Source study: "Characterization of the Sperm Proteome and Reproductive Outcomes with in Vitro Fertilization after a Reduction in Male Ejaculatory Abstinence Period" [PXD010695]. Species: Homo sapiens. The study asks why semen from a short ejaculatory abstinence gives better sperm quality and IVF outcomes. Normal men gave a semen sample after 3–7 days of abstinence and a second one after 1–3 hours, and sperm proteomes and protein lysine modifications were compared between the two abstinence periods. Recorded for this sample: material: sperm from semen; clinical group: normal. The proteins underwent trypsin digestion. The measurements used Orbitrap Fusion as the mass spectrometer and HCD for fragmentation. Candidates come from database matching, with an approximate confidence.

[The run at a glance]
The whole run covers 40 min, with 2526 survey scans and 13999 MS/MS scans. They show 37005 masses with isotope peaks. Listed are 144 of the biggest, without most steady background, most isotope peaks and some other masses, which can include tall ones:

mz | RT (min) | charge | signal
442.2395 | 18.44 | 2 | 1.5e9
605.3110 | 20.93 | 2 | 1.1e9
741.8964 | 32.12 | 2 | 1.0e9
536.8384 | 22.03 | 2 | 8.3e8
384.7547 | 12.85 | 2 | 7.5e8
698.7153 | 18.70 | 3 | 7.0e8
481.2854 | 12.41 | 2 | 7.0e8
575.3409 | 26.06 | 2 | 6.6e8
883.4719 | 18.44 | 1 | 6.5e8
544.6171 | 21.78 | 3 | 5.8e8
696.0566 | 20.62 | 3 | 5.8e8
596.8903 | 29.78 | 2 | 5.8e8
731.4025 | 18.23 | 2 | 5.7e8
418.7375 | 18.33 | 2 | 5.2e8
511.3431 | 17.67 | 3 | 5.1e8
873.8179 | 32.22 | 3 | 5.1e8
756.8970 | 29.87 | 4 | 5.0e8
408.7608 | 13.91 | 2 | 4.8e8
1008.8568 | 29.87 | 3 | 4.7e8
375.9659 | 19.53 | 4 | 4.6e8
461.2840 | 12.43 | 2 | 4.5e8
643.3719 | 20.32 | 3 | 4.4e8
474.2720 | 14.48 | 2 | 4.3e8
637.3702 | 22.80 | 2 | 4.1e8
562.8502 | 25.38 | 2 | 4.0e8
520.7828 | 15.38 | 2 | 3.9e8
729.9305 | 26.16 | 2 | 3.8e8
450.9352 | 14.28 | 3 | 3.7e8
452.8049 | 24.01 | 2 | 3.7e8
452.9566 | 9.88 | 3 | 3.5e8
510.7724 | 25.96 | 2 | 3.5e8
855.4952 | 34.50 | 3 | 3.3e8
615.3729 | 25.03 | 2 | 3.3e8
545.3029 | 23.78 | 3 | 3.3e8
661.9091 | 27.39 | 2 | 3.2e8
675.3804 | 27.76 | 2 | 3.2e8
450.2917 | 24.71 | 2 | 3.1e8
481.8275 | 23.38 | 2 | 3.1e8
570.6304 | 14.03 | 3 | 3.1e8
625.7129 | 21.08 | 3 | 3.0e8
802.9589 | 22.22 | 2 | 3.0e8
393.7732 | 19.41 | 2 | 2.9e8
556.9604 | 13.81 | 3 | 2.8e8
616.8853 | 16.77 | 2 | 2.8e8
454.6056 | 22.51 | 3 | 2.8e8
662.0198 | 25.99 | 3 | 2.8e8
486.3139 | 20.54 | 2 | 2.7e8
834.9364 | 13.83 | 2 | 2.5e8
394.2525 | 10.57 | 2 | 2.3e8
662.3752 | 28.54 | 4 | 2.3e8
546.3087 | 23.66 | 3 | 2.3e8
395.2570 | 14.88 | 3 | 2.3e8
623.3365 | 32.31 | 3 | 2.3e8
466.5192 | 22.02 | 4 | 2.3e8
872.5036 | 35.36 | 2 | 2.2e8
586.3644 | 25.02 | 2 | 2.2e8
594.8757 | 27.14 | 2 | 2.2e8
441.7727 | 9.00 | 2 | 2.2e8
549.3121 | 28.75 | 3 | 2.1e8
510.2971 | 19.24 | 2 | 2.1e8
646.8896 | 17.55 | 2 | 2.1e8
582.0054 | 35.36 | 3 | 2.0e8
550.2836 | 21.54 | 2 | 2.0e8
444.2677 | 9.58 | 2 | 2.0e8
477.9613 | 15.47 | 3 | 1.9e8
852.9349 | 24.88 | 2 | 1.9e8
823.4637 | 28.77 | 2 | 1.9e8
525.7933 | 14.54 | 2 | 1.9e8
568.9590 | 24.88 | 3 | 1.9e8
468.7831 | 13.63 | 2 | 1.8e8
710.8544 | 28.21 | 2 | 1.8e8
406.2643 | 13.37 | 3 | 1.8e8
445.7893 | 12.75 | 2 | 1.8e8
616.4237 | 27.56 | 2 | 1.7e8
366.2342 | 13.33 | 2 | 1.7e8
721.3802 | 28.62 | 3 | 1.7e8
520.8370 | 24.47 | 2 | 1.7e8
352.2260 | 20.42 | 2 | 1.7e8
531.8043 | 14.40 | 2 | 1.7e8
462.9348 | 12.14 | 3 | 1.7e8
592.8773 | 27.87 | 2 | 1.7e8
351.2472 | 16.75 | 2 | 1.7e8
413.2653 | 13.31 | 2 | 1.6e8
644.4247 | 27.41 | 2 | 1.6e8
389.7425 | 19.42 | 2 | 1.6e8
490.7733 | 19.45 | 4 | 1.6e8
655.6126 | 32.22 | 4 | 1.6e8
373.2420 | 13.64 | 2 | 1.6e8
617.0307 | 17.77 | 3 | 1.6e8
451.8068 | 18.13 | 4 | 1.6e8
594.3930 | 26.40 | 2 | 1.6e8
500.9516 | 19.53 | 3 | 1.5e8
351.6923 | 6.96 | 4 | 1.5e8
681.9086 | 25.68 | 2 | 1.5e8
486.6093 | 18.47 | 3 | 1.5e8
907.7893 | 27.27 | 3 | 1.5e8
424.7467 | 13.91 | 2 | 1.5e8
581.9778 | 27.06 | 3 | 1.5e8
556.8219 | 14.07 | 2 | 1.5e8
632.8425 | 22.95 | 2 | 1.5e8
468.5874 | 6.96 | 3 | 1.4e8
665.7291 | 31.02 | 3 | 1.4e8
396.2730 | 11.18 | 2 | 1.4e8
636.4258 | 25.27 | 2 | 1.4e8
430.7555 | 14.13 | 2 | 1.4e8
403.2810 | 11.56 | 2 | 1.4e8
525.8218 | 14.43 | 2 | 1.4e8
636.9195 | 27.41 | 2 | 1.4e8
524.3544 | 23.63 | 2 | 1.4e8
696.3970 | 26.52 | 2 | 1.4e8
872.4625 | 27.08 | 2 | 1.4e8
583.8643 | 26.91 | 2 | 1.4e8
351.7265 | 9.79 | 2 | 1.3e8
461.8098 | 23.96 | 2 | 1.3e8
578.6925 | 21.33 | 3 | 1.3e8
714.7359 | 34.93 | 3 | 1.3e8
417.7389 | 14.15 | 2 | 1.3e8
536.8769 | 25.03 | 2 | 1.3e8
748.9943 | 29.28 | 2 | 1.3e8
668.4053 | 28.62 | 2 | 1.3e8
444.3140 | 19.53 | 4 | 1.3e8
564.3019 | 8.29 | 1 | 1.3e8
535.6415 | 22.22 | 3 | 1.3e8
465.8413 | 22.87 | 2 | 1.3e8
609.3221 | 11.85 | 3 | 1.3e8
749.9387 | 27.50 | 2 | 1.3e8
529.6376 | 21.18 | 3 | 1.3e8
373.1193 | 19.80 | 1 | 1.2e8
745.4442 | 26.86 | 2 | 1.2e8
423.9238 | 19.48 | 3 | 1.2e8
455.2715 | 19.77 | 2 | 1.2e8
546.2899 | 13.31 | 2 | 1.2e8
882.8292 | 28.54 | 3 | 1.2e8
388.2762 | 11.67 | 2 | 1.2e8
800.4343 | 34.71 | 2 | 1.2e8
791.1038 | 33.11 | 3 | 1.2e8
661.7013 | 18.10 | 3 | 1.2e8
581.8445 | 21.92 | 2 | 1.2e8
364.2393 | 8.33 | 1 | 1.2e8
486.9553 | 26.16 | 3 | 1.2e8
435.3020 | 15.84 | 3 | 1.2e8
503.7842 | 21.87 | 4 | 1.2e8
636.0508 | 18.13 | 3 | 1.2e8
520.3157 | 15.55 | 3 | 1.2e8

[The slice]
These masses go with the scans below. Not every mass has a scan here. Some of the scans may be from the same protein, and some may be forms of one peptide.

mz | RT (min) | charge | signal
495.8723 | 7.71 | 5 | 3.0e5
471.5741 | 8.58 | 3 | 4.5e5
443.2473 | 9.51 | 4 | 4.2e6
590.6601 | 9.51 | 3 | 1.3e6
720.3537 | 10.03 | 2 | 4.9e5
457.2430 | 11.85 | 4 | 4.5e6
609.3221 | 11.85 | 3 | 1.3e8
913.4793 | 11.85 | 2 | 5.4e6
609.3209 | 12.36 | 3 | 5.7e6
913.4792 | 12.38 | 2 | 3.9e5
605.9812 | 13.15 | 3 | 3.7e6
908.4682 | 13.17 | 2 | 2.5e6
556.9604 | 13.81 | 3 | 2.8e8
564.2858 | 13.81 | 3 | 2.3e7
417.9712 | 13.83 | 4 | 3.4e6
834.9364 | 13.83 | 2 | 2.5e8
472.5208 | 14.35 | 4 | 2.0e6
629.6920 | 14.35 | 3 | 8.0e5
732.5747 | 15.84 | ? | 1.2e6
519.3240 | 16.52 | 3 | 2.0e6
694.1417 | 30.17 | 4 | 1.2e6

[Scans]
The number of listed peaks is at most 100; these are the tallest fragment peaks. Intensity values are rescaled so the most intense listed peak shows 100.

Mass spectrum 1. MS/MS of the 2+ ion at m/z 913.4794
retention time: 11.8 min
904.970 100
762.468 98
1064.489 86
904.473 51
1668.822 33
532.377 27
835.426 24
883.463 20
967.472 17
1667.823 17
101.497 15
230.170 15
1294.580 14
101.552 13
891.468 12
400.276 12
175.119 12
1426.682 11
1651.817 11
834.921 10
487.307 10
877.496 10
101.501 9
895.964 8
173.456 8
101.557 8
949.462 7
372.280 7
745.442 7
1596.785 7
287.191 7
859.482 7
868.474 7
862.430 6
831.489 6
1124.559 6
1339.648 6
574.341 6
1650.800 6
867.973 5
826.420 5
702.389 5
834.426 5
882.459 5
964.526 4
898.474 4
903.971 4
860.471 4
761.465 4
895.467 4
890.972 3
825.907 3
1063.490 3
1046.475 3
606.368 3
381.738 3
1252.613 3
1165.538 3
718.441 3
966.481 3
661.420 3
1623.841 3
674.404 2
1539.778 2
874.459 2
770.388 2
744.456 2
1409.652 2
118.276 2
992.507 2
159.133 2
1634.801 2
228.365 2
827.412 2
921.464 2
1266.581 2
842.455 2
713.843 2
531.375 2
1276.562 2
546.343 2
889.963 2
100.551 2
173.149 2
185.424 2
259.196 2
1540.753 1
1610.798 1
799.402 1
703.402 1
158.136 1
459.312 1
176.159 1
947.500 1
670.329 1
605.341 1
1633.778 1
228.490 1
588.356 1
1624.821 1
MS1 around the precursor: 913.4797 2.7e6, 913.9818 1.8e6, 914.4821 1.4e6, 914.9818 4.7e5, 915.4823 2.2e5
Best match: (+229.16)-GLSSQC(+57.02)SN(+0.98)TEK(+229.16)R
Certainty: 0.99
From: Semenogelin-2 (SEMG2, Q02383)
Peak identities: y_1 175.119, y_2 532.377, y_3 661.420, y_4 762.468, y_5 877.496, y_6 964.526, y_7 1124.559, y_8 1252.613, y_9 1339.648, y_9++ 670.329, y_10 1426.682, y_10++ 713.843, y_11 1539.778, y_11++ 770.388, b_1 287.191, b_2 400.276, b_3 487.307, b_4 574.341, b_6 862.430, b_7 949.462, b_8 1064.489, b_9 1165.538, b_10 1294.580, b_11++ 826.420, y_4-H2O 744.456, y_4-NH3 745.442, y_5-H2O 859.482, y_5-NH3 860.471, y_6-NH3 947.500, y_10-NH3 1409.652, b_8-H2O 1046.475, b_10-H2O 1276.562, b_11-NH3 1634.801, a_1 259.196, a_2 372.280, a_3 459.312, a_4 546.343, a_7 921.464, a_10 1266.581, precursor-H2O++ 904.473, precursor-NH3++ 904.970, internal-TEK(+229.16) 588.356, intact tag 230.170

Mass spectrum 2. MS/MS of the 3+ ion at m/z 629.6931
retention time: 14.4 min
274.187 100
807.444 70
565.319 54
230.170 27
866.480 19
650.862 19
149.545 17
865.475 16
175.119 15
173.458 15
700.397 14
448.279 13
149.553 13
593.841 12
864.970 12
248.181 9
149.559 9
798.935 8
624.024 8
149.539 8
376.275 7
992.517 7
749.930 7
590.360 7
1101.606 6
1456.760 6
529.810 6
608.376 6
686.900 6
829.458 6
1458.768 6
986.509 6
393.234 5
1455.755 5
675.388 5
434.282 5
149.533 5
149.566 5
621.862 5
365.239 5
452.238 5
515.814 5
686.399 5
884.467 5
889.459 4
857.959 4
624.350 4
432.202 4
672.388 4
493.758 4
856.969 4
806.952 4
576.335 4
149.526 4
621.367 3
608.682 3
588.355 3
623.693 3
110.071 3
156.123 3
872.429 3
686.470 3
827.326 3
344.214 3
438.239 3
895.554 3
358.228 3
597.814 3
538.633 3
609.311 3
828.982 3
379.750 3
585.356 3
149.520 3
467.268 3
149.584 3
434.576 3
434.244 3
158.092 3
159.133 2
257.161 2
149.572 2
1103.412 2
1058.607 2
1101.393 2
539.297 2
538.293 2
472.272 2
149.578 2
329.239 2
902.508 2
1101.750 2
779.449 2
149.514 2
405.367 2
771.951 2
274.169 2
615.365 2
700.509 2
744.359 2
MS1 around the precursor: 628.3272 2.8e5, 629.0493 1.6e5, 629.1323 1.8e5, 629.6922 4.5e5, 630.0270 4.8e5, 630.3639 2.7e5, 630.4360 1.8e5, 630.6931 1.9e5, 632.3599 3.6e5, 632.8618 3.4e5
Best match: (+229.16)-NK(+229.16)GHYQNVVDVR
Certainty: 0.99
From: Semenogelin-2 (SEMG2, Q02383)
Peak identities: y_1 175.119, y_2 274.187, y_7 829.458, y_8 992.517, b_1 344.214, b_3++ 379.750, b_4 895.554, b_4++ 448.279, b_5 1058.607, b_5++ 529.810, b_6++ 593.841, b_7++ 650.862, b_8++ 700.397, b_9++ 749.930, b_10++ 807.444, y_1-NH3 158.092, y_2-NH3 257.161, b_10-NH3++ 798.935, precursor-H2O+++ 623.693, imm(H) 110.071, intact tag 230.170

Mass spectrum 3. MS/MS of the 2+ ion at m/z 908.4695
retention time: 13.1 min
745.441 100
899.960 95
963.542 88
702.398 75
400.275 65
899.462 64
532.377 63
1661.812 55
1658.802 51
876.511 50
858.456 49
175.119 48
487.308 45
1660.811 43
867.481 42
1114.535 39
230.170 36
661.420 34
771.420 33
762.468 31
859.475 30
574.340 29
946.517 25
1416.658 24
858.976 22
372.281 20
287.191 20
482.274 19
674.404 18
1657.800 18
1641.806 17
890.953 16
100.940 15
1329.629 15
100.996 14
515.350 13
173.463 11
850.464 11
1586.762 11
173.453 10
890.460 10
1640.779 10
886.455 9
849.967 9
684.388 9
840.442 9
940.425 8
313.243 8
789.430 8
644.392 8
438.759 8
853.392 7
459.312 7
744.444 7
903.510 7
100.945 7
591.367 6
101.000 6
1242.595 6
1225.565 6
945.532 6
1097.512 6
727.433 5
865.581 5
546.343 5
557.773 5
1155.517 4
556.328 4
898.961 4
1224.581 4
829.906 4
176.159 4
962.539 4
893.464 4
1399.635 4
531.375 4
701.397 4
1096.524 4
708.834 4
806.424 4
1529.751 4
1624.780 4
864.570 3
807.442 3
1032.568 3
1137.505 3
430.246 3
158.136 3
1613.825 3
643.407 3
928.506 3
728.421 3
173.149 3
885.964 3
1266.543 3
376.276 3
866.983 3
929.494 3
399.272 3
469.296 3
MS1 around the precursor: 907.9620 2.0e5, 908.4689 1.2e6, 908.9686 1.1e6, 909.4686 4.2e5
Relative to scan 1, the neutral mass is about 10.02 Da lighter. The peaks in common include that scan's b_1, b_2, b_3, b_4, y_1, y_2, y_3 and y_4. Moved by the same mass: that scan's b_9 to 1155.517, y_7 to 1114.535, y_8 to 1242.595, y_9 to 1329.629, y_10 to 1416.658.
Best match: (+229.16)-GLSSQC(+47.98)SNTEK(+229.16)R
Certainty: 0.90
From: Semenogelin-2 (SEMG2, Q02383)
Peak identities: y_1 175.119, y_2 532.377, y_3 661.420, y_4 762.468, y_5 876.511, y_6 963.542, y_6++ 482.274, y_7 1114.535, y_7++ 557.773, y_8 1242.595, y_9 1329.629, y_10 1416.658, y_10++ 708.834, y_11 1529.751, b_1 287.191, b_2 400.275, b_3 487.308, b_4 574.340, b_5 702.398, b_6 853.392, b_7 940.425, b_9 1155.517, b_11 1641.806, y_2-NH3 515.350, y_3-H2O 643.407, y_3-NH3 644.392, y_4-NH3 745.441, y_6-H2O 945.532, y_6-NH3 946.517, y_7-H2O 1096.524, y_7-NH3 1097.512, y_8-H2O 1224.581, y_8-NH3 1225.565, y_10-NH3 1399.635, b_3-H2O 469.296, b_4-H2O 556.328, b_5-H2O 684.388, b_9-H2O 1137.505, b_10-H2O 1266.543, b_11-NH3 1624.780, a_2 372.281, a_3 459.312, a_4 546.343, a_5 674.404, a_11 1613.825, precursor-H2O++ 899.462, precursor-NH3++ 899.960, intact tag 230.170

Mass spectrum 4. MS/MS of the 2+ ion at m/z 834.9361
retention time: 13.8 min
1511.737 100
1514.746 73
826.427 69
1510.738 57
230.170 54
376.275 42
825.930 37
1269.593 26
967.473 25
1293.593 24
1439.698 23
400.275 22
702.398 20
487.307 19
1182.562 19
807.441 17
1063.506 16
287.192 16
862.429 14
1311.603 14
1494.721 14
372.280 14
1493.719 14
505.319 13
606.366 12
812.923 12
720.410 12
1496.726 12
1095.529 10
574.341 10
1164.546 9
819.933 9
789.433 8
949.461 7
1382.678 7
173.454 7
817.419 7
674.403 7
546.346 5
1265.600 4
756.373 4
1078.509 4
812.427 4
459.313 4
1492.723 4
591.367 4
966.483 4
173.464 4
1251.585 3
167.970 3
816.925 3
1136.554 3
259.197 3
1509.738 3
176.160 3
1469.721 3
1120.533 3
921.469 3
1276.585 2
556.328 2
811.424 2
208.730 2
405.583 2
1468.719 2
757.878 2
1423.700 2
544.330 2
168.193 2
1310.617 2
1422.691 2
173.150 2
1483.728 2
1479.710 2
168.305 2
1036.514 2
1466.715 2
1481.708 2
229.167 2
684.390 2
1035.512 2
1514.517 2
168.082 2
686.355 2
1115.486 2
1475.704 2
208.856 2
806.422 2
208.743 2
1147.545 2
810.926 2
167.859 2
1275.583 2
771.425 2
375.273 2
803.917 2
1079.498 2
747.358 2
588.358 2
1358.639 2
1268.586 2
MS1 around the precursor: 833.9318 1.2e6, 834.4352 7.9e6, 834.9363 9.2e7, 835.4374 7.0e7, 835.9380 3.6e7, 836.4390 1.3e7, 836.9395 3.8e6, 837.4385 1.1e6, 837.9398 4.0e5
Compared with scan 3, this peptide measures about 147.07 Da lighter. Recurring here: scan 3's b_1, b_2, b_3, b_4 and b_5. Moved by the same mass: that scan's y_7 to 967.473 (y_6 here), y_8 to 1095.529 (y_7 here), y_9 to 1182.562 (y_8 here), y_10 to 1269.593 (y_9 here), y_11 to 1382.678 (y_10 here).
Best match: (+229.16)-GLSSQC(+57.02)SNTEK(+229.16)
Certainty: 0.99
From: Semenogelin-2 (SEMG2, Q02383)
Peak identities: y_1 376.275, y_2 505.319, y_3 606.366, y_4 720.410, y_5 807.441, y_6 967.473, y_7 1095.529, y_8 1182.562, y_9 1269.593, y_10 1382.678, b_1 287.192, b_2 400.275, b_3 487.307, b_4 574.341, b_5 702.398, b_6 862.429, b_7 949.461, b_8 1063.506, b_9 1164.546, b_10 1293.593, y_3-H2O 588.358, y_5-H2O 789.433, y_7-NH3 1078.509, y_9-H2O 1251.585, b_4-H2O 556.328, b_5-H2O 684.390, b_10-H2O 1275.583, a_1 259.197, a_2 372.280, a_3 459.313, a_4 546.346, a_5 674.403, a_7 921.469, a_8 1035.512, a_9 1136.554, a_10 1265.600, precursor-H2O++ 825.930, precursor-NH3++ 826.427, intact tag 230.170, a_8 isotope 1036.514, b_10-H2O isotope 1276.585

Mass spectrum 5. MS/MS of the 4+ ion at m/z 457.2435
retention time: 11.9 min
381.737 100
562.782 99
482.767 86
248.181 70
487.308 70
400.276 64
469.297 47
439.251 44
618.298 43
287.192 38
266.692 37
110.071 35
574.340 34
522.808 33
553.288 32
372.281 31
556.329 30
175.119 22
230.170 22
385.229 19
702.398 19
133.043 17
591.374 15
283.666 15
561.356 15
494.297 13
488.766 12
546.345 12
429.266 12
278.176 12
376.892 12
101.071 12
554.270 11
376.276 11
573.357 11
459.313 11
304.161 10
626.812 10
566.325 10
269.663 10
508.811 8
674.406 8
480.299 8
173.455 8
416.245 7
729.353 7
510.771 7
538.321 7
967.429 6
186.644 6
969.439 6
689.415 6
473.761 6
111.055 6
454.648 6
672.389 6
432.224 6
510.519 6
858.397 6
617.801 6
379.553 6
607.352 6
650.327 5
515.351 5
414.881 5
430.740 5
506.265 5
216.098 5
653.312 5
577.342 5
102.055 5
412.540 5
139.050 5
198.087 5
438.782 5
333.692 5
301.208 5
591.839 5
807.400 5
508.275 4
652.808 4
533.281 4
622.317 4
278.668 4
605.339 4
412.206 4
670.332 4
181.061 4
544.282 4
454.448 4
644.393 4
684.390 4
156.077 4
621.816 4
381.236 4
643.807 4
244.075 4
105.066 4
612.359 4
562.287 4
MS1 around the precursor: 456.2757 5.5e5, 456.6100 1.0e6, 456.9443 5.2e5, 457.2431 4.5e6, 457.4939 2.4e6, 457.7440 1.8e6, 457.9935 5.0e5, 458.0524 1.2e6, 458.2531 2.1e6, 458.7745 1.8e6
Same neutral mass as scan 1, at another charge and at about the same time. The peaks in common include that scan's b_1, b_2, b_3, b_4, y_1 and y_9++.
Best match: (+229.16)-GLSSQC(+57.02)SN(+0.98)TEK(+229.16)R
Certainty: 0.99
From: Semenogelin-2 (SEMG2, Q02383)
Peak identities: y_1 175.119, y_2++ 266.692, y_4++ 381.737, y_5++ 439.251, y_6++ 482.767, y_7++ 562.782, y_8++ 626.812, y_9++ 670.332, b_1 287.192, b_2 400.276, b_3 487.308, b_4 574.340, b_5 702.398, y_2-NH3 515.351, y_3-NH3 644.393, y_5-NH3++ 430.740, y_6-H2O++ 473.761, y_7-NH3++ 554.270, y_8-H2O++ 617.801, y_8-NH3++ 618.298, b_3-H2O 469.297, b_4-H2O 556.329, b_5-H2O 684.390, a_2 372.281, a_3 459.313, a_4 546.345, a_5 674.406, internal-SQ-H2O 198.087, internal-SQ 216.098, imm(Q) 101.071, imm(E) 102.055, imm(C(cam)) 133.043, intact tag 230.170

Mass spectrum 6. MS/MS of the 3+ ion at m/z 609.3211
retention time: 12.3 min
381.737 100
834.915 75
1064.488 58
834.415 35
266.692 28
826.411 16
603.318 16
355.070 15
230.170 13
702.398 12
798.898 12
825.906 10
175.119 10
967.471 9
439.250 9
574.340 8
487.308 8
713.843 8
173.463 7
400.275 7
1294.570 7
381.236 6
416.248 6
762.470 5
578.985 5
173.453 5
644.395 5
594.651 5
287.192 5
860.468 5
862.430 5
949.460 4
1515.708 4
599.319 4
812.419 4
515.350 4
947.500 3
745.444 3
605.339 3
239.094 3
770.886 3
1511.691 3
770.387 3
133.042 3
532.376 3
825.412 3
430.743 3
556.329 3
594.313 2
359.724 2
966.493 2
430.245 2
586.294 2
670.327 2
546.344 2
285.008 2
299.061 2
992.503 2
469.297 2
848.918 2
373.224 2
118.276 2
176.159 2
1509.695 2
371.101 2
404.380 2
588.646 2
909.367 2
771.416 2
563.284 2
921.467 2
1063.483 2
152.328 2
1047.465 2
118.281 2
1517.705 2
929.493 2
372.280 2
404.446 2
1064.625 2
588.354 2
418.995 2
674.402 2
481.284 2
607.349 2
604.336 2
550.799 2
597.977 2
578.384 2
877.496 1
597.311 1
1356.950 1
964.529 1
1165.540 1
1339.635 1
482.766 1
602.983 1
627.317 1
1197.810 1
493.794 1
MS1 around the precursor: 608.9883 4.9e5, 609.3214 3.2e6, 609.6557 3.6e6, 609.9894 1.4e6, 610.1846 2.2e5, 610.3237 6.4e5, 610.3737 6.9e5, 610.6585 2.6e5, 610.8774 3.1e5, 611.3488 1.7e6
Same neutral mass as scan 1, at another charge. Shared peaks include scan 1's y_2, y_4, y_5, y_6, y_9, y_9++, y_10++ and y_11++.
Best match: (+229.16)-GLSSQC(+57.02)SN(+0.98)TEK(+229.16)R
Certainty: 0.99
From: Semenogelin-2 (SEMG2, Q02383)
Peak identities: y_1 175.119, y_2 532.376, y_2++ 266.692, y_4 762.470, y_4++ 381.737, y_5 877.496, y_5++ 439.250, y_6 964.529, y_6++ 482.766, y_9 1339.635, y_9++ 670.327, y_10++ 713.843, y_11++ 770.387, b_1 287.192, b_2 400.275, b_3 487.308, b_4 574.340, b_5 702.398, b_6 862.430, b_7 949.460, b_8 1064.488, b_9 1165.540, b_10 1294.570, y_2-NH3 515.350, y_3-NH3 644.395, y_4-NH3 745.444, y_4-NH3++ 373.224, y_5-NH3 860.468, y_5-H2O++ 430.245, y_6-NH3 947.500, b_3-H2O 469.297, b_4-H2O 556.329, b_8-NH3 1047.465, a_2 372.280, a_4 546.344, a_5 674.402, a_7 921.467, precursor-H2O+++ 603.318, internal-TEK(+229.16) 588.354, imm(C(cam)) 133.042, intact tag 230.170, y_11++ isotope 770.886

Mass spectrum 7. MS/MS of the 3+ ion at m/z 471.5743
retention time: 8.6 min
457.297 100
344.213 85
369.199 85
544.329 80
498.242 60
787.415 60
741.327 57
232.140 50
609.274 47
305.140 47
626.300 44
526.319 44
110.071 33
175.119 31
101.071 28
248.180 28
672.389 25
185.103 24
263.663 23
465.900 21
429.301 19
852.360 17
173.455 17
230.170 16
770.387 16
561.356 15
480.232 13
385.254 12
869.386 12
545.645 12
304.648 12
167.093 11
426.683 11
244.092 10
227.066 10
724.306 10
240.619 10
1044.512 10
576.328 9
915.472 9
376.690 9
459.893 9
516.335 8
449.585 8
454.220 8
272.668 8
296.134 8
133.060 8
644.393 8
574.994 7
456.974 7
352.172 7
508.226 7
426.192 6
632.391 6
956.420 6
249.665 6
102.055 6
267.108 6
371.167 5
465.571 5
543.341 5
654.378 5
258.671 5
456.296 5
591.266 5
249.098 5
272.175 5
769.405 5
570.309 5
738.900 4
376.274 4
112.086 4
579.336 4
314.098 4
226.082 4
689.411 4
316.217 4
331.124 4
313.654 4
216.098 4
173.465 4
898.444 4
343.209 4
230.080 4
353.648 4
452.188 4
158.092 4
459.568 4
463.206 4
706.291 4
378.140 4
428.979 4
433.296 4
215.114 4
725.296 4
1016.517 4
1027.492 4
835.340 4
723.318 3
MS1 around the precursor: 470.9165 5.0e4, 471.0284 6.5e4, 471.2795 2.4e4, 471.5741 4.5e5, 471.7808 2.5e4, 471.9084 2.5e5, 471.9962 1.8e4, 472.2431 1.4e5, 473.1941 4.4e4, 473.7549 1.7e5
Best match: (+229.16)-NLSQDQEHGR
Certainty: 0.99
From: Semenogelin-2 (SEMG2, Q02383)
Peak identities: y_1 175.119, y_2 232.140, y_3 369.199, y_3++ 185.103, y_4 498.242, y_5 626.300, y_5++ 313.654, y_6 741.327, y_6++ 371.167, y_7 869.386, y_8 956.420, b_1 344.213, b_2 457.297, b_3 544.329, b_4 672.389, b_5 787.415, b_6 915.472, b_7 1044.512, y_1-NH3 158.092, y_2-NH3 215.114, y_3-NH3 352.172, y_4-H2O 480.232, y_4-H2O++ 240.619, y_5-NH3 609.274, y_5-H2O++ 304.648, y_5-NH3++ 305.140, y_6-H2O 723.318, y_6-NH3 724.306, y_7-NH3 852.360, y_7-H2O++ 426.192, y_7-NH3++ 426.683, b_3-H2O 526.319, b_4-H2O 654.378, b_5-H2O 769.405, b_5-NH3 770.387, b_6-NH3 898.444, b_7-NH3 1027.492, a_1 316.217, a_2 429.301, a_3 516.335, a_4 644.393, a_7 1016.517, precursor-H2O+++ 465.571, precursor-NH3+++ 465.900, internal-SQ 216.098, internal-QD 244.092, internal-EH-H2O 249.098, internal-EH 267.108, internal-SQD 331.124, internal-QEHG 452.188, imm(Q) 101.071, imm(E) 102.055, imm(H) 110.071, imm(R-NH3) 112.086, intact tag 230.170

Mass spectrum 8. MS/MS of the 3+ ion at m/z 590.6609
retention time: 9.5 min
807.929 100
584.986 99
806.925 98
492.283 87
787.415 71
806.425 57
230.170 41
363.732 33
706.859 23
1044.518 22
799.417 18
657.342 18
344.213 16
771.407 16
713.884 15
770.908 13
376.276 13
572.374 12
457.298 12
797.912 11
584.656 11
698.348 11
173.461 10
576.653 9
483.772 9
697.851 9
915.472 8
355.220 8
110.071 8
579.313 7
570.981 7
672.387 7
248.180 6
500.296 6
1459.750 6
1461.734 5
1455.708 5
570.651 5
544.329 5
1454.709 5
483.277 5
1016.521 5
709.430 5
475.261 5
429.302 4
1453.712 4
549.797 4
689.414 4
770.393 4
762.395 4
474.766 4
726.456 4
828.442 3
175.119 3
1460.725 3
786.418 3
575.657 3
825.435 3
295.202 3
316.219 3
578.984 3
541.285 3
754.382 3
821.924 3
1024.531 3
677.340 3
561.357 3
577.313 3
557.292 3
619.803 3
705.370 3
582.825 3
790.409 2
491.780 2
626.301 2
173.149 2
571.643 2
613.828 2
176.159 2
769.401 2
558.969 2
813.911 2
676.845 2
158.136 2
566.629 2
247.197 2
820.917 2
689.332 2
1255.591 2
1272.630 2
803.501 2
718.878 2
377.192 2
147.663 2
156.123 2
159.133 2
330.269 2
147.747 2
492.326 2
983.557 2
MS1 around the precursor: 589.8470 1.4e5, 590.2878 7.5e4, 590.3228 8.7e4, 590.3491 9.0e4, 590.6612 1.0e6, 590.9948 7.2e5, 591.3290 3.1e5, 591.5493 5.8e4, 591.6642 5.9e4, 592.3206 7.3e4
Compared with scan 7, the neutral mass is about 357.26 Da heavier. Recurring here: scan 7's b_1, b_2, b_3, b_4, b_5, b_6 and b_7. Shifted by that mass, divided by the ion's charge: scan 7's y_3 to 726.456 (y_4 here), y_3++ to 363.732 (y_4++ here), y_5 to 983.557 (y_6 here), y_5++ to 492.283 (y_6++ here), y_6++ to 549.797 (y_7++ here).
Best match: (+229.16)-NLSQDQEHGRK(+229.16)
Certainty: 0.99
From: Semenogelin-2 (SEMG2, Q02383)
Peak identities: y_1 376.276, y_3++ 295.202, y_4 726.456, y_4++ 363.732, y_6 983.557, y_6++ 492.283, y_7++ 549.797, y_8++ 613.828, y_9++ 657.342, y_10++ 713.884, b_1 344.213, b_2 457.298, b_3 544.329, b_4 672.387, b_5 787.415, b_6 915.472, b_7 1044.518, b_9++ 619.803, b_10++ 697.851, y_3-NH3 572.374, y_4-NH3 709.430, y_4-NH3++ 355.220, y_6-H2O++ 483.277, y_6-NH3++ 483.772, y_7-NH3++ 541.285, y_10-NH3++ 705.370, b_5-H2O 769.401, b_5-NH3 770.393, a_1 316.219, a_2 429.302, a_7 1016.521, precursor-H2O+++ 584.656, precursor-NH3+++ 584.986, imm(H) 110.071, intact tag 230.170, b_10++ isotope 698.348

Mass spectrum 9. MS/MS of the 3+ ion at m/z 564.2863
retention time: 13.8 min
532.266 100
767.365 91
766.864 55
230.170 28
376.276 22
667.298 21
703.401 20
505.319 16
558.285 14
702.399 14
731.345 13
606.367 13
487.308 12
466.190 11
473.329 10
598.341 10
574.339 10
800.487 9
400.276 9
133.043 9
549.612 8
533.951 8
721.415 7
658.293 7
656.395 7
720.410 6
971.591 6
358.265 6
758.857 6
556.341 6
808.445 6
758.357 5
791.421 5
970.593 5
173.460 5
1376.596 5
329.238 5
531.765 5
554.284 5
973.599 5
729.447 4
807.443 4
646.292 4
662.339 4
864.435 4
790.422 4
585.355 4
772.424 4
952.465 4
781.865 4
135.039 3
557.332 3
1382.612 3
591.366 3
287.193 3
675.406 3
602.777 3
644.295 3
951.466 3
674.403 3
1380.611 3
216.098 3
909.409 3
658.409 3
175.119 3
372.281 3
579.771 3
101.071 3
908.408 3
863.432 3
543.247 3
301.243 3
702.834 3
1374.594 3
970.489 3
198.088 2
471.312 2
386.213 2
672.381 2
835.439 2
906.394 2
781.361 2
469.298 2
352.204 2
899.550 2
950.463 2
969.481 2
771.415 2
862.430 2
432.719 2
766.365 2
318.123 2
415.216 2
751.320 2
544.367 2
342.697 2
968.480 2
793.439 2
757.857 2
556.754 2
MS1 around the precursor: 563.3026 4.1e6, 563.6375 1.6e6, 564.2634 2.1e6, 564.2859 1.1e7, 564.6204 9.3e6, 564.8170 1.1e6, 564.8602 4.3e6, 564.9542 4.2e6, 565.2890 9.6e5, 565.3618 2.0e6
Best match: no reliable match

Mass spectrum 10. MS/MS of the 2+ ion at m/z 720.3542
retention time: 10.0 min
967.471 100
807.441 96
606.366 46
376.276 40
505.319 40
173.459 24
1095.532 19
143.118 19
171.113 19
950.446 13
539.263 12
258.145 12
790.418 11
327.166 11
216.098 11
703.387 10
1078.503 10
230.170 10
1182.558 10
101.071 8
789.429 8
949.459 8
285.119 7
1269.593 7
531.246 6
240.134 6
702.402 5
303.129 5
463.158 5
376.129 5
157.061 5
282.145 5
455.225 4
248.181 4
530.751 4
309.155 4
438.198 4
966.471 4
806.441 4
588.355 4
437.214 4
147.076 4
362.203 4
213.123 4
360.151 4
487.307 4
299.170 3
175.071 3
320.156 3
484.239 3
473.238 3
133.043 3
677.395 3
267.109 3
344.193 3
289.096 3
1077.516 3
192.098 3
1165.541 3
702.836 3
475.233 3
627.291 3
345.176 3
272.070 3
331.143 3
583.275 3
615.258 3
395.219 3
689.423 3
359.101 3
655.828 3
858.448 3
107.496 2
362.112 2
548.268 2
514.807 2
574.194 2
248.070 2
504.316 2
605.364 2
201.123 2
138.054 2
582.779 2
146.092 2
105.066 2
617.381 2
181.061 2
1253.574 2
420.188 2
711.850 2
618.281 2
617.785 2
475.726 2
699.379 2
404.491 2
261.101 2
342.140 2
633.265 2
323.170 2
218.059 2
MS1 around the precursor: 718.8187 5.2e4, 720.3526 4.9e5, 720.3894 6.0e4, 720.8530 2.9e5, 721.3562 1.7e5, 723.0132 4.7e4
Compared with scan 4, this peptide measures about 229.16 Da lighter. Recurring here: scan 4's y_1, y_2, y_3, y_5, y_6, y_7, y_8 and y_9. Moved by the same mass: scan 4's b_2 to 171.113, b_3 to 258.145, b_4 to 345.176, b_5 to 473.238, b_6 to 633.265.
Best match: GLSSQC(+57.02)SNTEK(+229.16)
Certainty: 0.99
From: Semenogelin-2 (SEMG2, Q02383)
Peak identities: y_1 376.276, y_2 505.319, y_3 606.366, y_5 807.441, y_6 967.471, y_6++ 484.239, y_7 1095.532, y_7++ 548.268, y_8 1182.558, y_9 1269.593, b_2 171.113, b_3 258.145, b_4 345.176, b_5 473.238, b_6 633.265, y_2-H2O 487.307, y_3-H2O 588.355, y_4-H2O 702.402, y_4-NH3 703.387, y_5-H2O 789.429, y_5-NH3 790.418, y_5-H2O++ 395.219, y_6-H2O 949.459, y_6-NH3 950.446, y_6-H2O++ 475.233, y_6-NH3++ 475.726, y_7-H2O 1077.516, y_7-NH3 1078.503, y_7-H2O++ 539.263, y_8-NH3 1165.541, y_8-H2O++ 582.779, y_8-NH3++ 583.275, b_3-H2O 240.134, b_4-H2O 327.166, b_5-H2O 455.225, b_6-H2O 615.258, a_2 143.118, internal-SS-CO 147.076, internal-SS-H2O 157.061, internal-SS 175.071, internal-LS 201.123, internal-SQ 216.098, internal-C(+57.02)S 248.070, internal-QC(+57.02)-CO 261.101, internal-SSQ-H2O 285.119, internal-QC(+57.02) 289.096, internal-SSQ 303.129, internal-C(+57.02)SN 362.112, internal-SQC(+57.02) 376.129, internal-SSQC(+57.02) 463.158, imm(Q) 101.071, imm(C(cam)) 133.043, intact tag 230.170

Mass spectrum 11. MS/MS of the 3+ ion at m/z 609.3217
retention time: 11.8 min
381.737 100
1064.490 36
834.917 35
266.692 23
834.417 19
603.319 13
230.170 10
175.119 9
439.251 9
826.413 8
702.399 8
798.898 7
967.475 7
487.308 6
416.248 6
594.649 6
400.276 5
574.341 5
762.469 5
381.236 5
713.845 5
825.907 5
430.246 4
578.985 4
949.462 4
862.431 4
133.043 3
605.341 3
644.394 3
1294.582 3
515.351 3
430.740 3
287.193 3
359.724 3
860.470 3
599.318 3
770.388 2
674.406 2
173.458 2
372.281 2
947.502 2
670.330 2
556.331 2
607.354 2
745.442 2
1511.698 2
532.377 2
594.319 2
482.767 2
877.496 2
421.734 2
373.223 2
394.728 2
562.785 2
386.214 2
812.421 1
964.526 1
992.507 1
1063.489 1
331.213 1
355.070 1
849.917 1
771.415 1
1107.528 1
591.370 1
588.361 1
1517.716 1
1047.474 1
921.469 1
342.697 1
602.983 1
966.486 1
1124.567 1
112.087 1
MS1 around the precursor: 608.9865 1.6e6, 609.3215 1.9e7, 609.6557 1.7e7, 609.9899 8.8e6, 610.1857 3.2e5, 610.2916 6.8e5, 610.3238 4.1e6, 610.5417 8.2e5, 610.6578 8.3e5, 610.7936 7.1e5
The same neutral mass as scan 1, at another charge and at about the same time. Recurring here: that scan's y_2, y_4, y_5, y_6, y_7, y_9++, y_10++ and y_11++.
Best match: (+229.16)-GLSSQC(+57.02)SN(+0.98)TEK(+229.16)R
Certainty: 0.99
From: Semenogelin-2 (SEMG2, Q02383)
Peak identities: y_1 175.119, y_2 532.377, y_2++ 266.692, y_3++ 331.213, y_4 762.469, y_4++ 381.737, y_5 877.496, y_5++ 439.251, y_6 964.526, y_6++ 482.767, y_7 1124.567, y_7++ 562.785, y_9++ 670.330, y_10++ 713.845, y_11++ 770.388, b_1 287.193, b_2 400.276, b_3 487.308, b_4 574.341, b_5 702.399, b_6 862.431, b_7 949.462, b_8 1064.490, b_10 1294.582, y_2-NH3 515.351, y_3-NH3 644.394, y_4-NH3 745.442, y_4-NH3++ 373.223, y_5-NH3 860.470, y_5-H2O++ 430.246, y_5-NH3++ 430.740, y_6-NH3 947.502, y_7-NH3 1107.528, b_4-H2O 556.331, a_2 372.281, a_5 674.406, a_7 921.469, precursor-H2O+++ 603.319, imm(R-NH3) 112.087, imm(C(cam)) 133.043, intact tag 230.170

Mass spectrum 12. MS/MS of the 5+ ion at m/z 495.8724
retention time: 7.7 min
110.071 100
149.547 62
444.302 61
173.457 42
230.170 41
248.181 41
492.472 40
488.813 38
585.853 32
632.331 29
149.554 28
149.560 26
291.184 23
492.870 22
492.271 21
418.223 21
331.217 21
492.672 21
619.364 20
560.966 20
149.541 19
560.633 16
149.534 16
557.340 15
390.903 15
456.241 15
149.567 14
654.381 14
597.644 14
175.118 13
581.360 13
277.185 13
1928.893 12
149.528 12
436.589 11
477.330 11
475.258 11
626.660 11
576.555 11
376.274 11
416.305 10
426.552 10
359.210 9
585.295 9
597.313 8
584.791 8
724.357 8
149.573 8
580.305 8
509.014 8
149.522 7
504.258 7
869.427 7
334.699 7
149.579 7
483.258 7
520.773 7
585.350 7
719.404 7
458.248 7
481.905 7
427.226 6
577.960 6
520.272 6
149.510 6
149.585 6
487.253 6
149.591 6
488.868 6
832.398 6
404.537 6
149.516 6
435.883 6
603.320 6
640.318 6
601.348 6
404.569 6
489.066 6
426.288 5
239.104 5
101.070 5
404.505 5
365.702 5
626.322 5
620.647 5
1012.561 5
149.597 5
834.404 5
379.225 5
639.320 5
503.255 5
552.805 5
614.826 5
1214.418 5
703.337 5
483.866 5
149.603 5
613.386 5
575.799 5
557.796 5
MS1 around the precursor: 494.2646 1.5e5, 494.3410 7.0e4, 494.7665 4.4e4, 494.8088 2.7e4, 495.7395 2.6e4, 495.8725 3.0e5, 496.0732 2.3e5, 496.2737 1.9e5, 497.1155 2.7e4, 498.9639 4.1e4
Best match: (+229.16)-TIHSQDQEHGHK(+229.16)ENK(+229.16)
Certainty: 0.99
From: Semenogelin-2 (SEMG2, Q02383)
Peak identities: y_1 376.274, y_3 619.364, y_4++ 488.813, y_5++ 557.340, y_6++ 585.853, y_6+++ 390.903, y_7++ 654.381, y_7+++ 436.589, y_10+++ 560.633, y_11+++ 603.320, y_12+++ 632.331, b_1 331.217, b_2 444.302, b_3 581.360, b_3++ 291.184, b_4++ 334.699, b_6++ 456.241, b_7++ 520.272, b_8++ 584.791, b_9+++ 435.883, y_3-H2O 601.348, b_2-H2O 426.288, a_2 416.305, precursor-H2O^5 492.271, imm(Q) 101.070, imm(H) 110.071, intact tag 230.170, precursor-H2O^5 isotope 492.472, precursor-H2O^5 2nd isotope 492.672, precursor-H2O^5 3rd isotope 492.870, b_7++ isotope 520.773, y_10+++ isotope 560.966, b_8++ isotope 585.295

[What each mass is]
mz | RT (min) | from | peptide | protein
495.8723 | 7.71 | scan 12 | (+229.16)-TIHSQDQEHGHK(+229.16)ENK(+229.16) | SEMG2
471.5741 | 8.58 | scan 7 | (+229.16)-NLSQDQEHGR | SEMG2
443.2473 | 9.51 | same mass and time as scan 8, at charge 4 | (+229.16)-NLSQDQEHGRK(+229.16) | SEMG2
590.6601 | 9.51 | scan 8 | (+229.16)-NLSQDQEHGRK(+229.16) | SEMG2
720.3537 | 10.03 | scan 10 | GLSSQC(+57.02)SNTEK(+229.16) | SEMG2
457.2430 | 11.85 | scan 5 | (+229.16)-GLSSQC(+57.02)SN(+0.98)TEK(+229.16)R | SEMG2
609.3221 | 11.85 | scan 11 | (+229.16)-GLSSQC(+57.02)SN(+0.98)TEK(+229.16)R | SEMG2
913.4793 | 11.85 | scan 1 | (+229.16)-GLSSQC(+57.02)SN(+0.98)TEK(+229.16)R | SEMG2
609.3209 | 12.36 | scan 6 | (+229.16)-GLSSQC(+57.02)SN(+0.98)TEK(+229.16)R | SEMG2
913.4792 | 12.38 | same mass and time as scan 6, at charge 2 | (+229.16)-GLSSQC(+57.02)SN(+0.98)TEK(+229.16)R | SEMG2
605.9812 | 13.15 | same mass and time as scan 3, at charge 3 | (+229.16)-GLSSQC(+47.98)SNTEK(+229.16)R | SEMG2
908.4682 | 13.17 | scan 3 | (+229.16)-GLSSQC(+47.98)SNTEK(+229.16)R | SEMG2
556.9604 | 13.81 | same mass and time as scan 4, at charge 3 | (+229.16)-GLSSQC(+57.02)SNTEK(+229.16) | SEMG2
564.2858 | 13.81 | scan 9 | not assigned | -
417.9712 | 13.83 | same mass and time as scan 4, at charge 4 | (+229.16)-GLSSQC(+57.02)SNTEK(+229.16) | SEMG2
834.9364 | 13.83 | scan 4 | (+229.16)-GLSSQC(+57.02)SNTEK(+229.16) | SEMG2
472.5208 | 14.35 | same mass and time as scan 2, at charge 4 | (+229.16)-NK(+229.16)GHYQNVVDVR | SEMG2
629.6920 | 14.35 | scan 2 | (+229.16)-NK(+229.16)GHYQNVVDVR | SEMG2
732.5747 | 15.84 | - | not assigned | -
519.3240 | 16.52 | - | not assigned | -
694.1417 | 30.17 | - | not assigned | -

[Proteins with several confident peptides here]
- Scans 1, 2, 3, 4, 5, 6, 7, 8, 10, 11 and 12: 6 peptides of Semenogelin-2 (SEMG2, Q02383). These scans cover residues 154-165, 216-227, 272-282 and 331-345 of its 582 residues.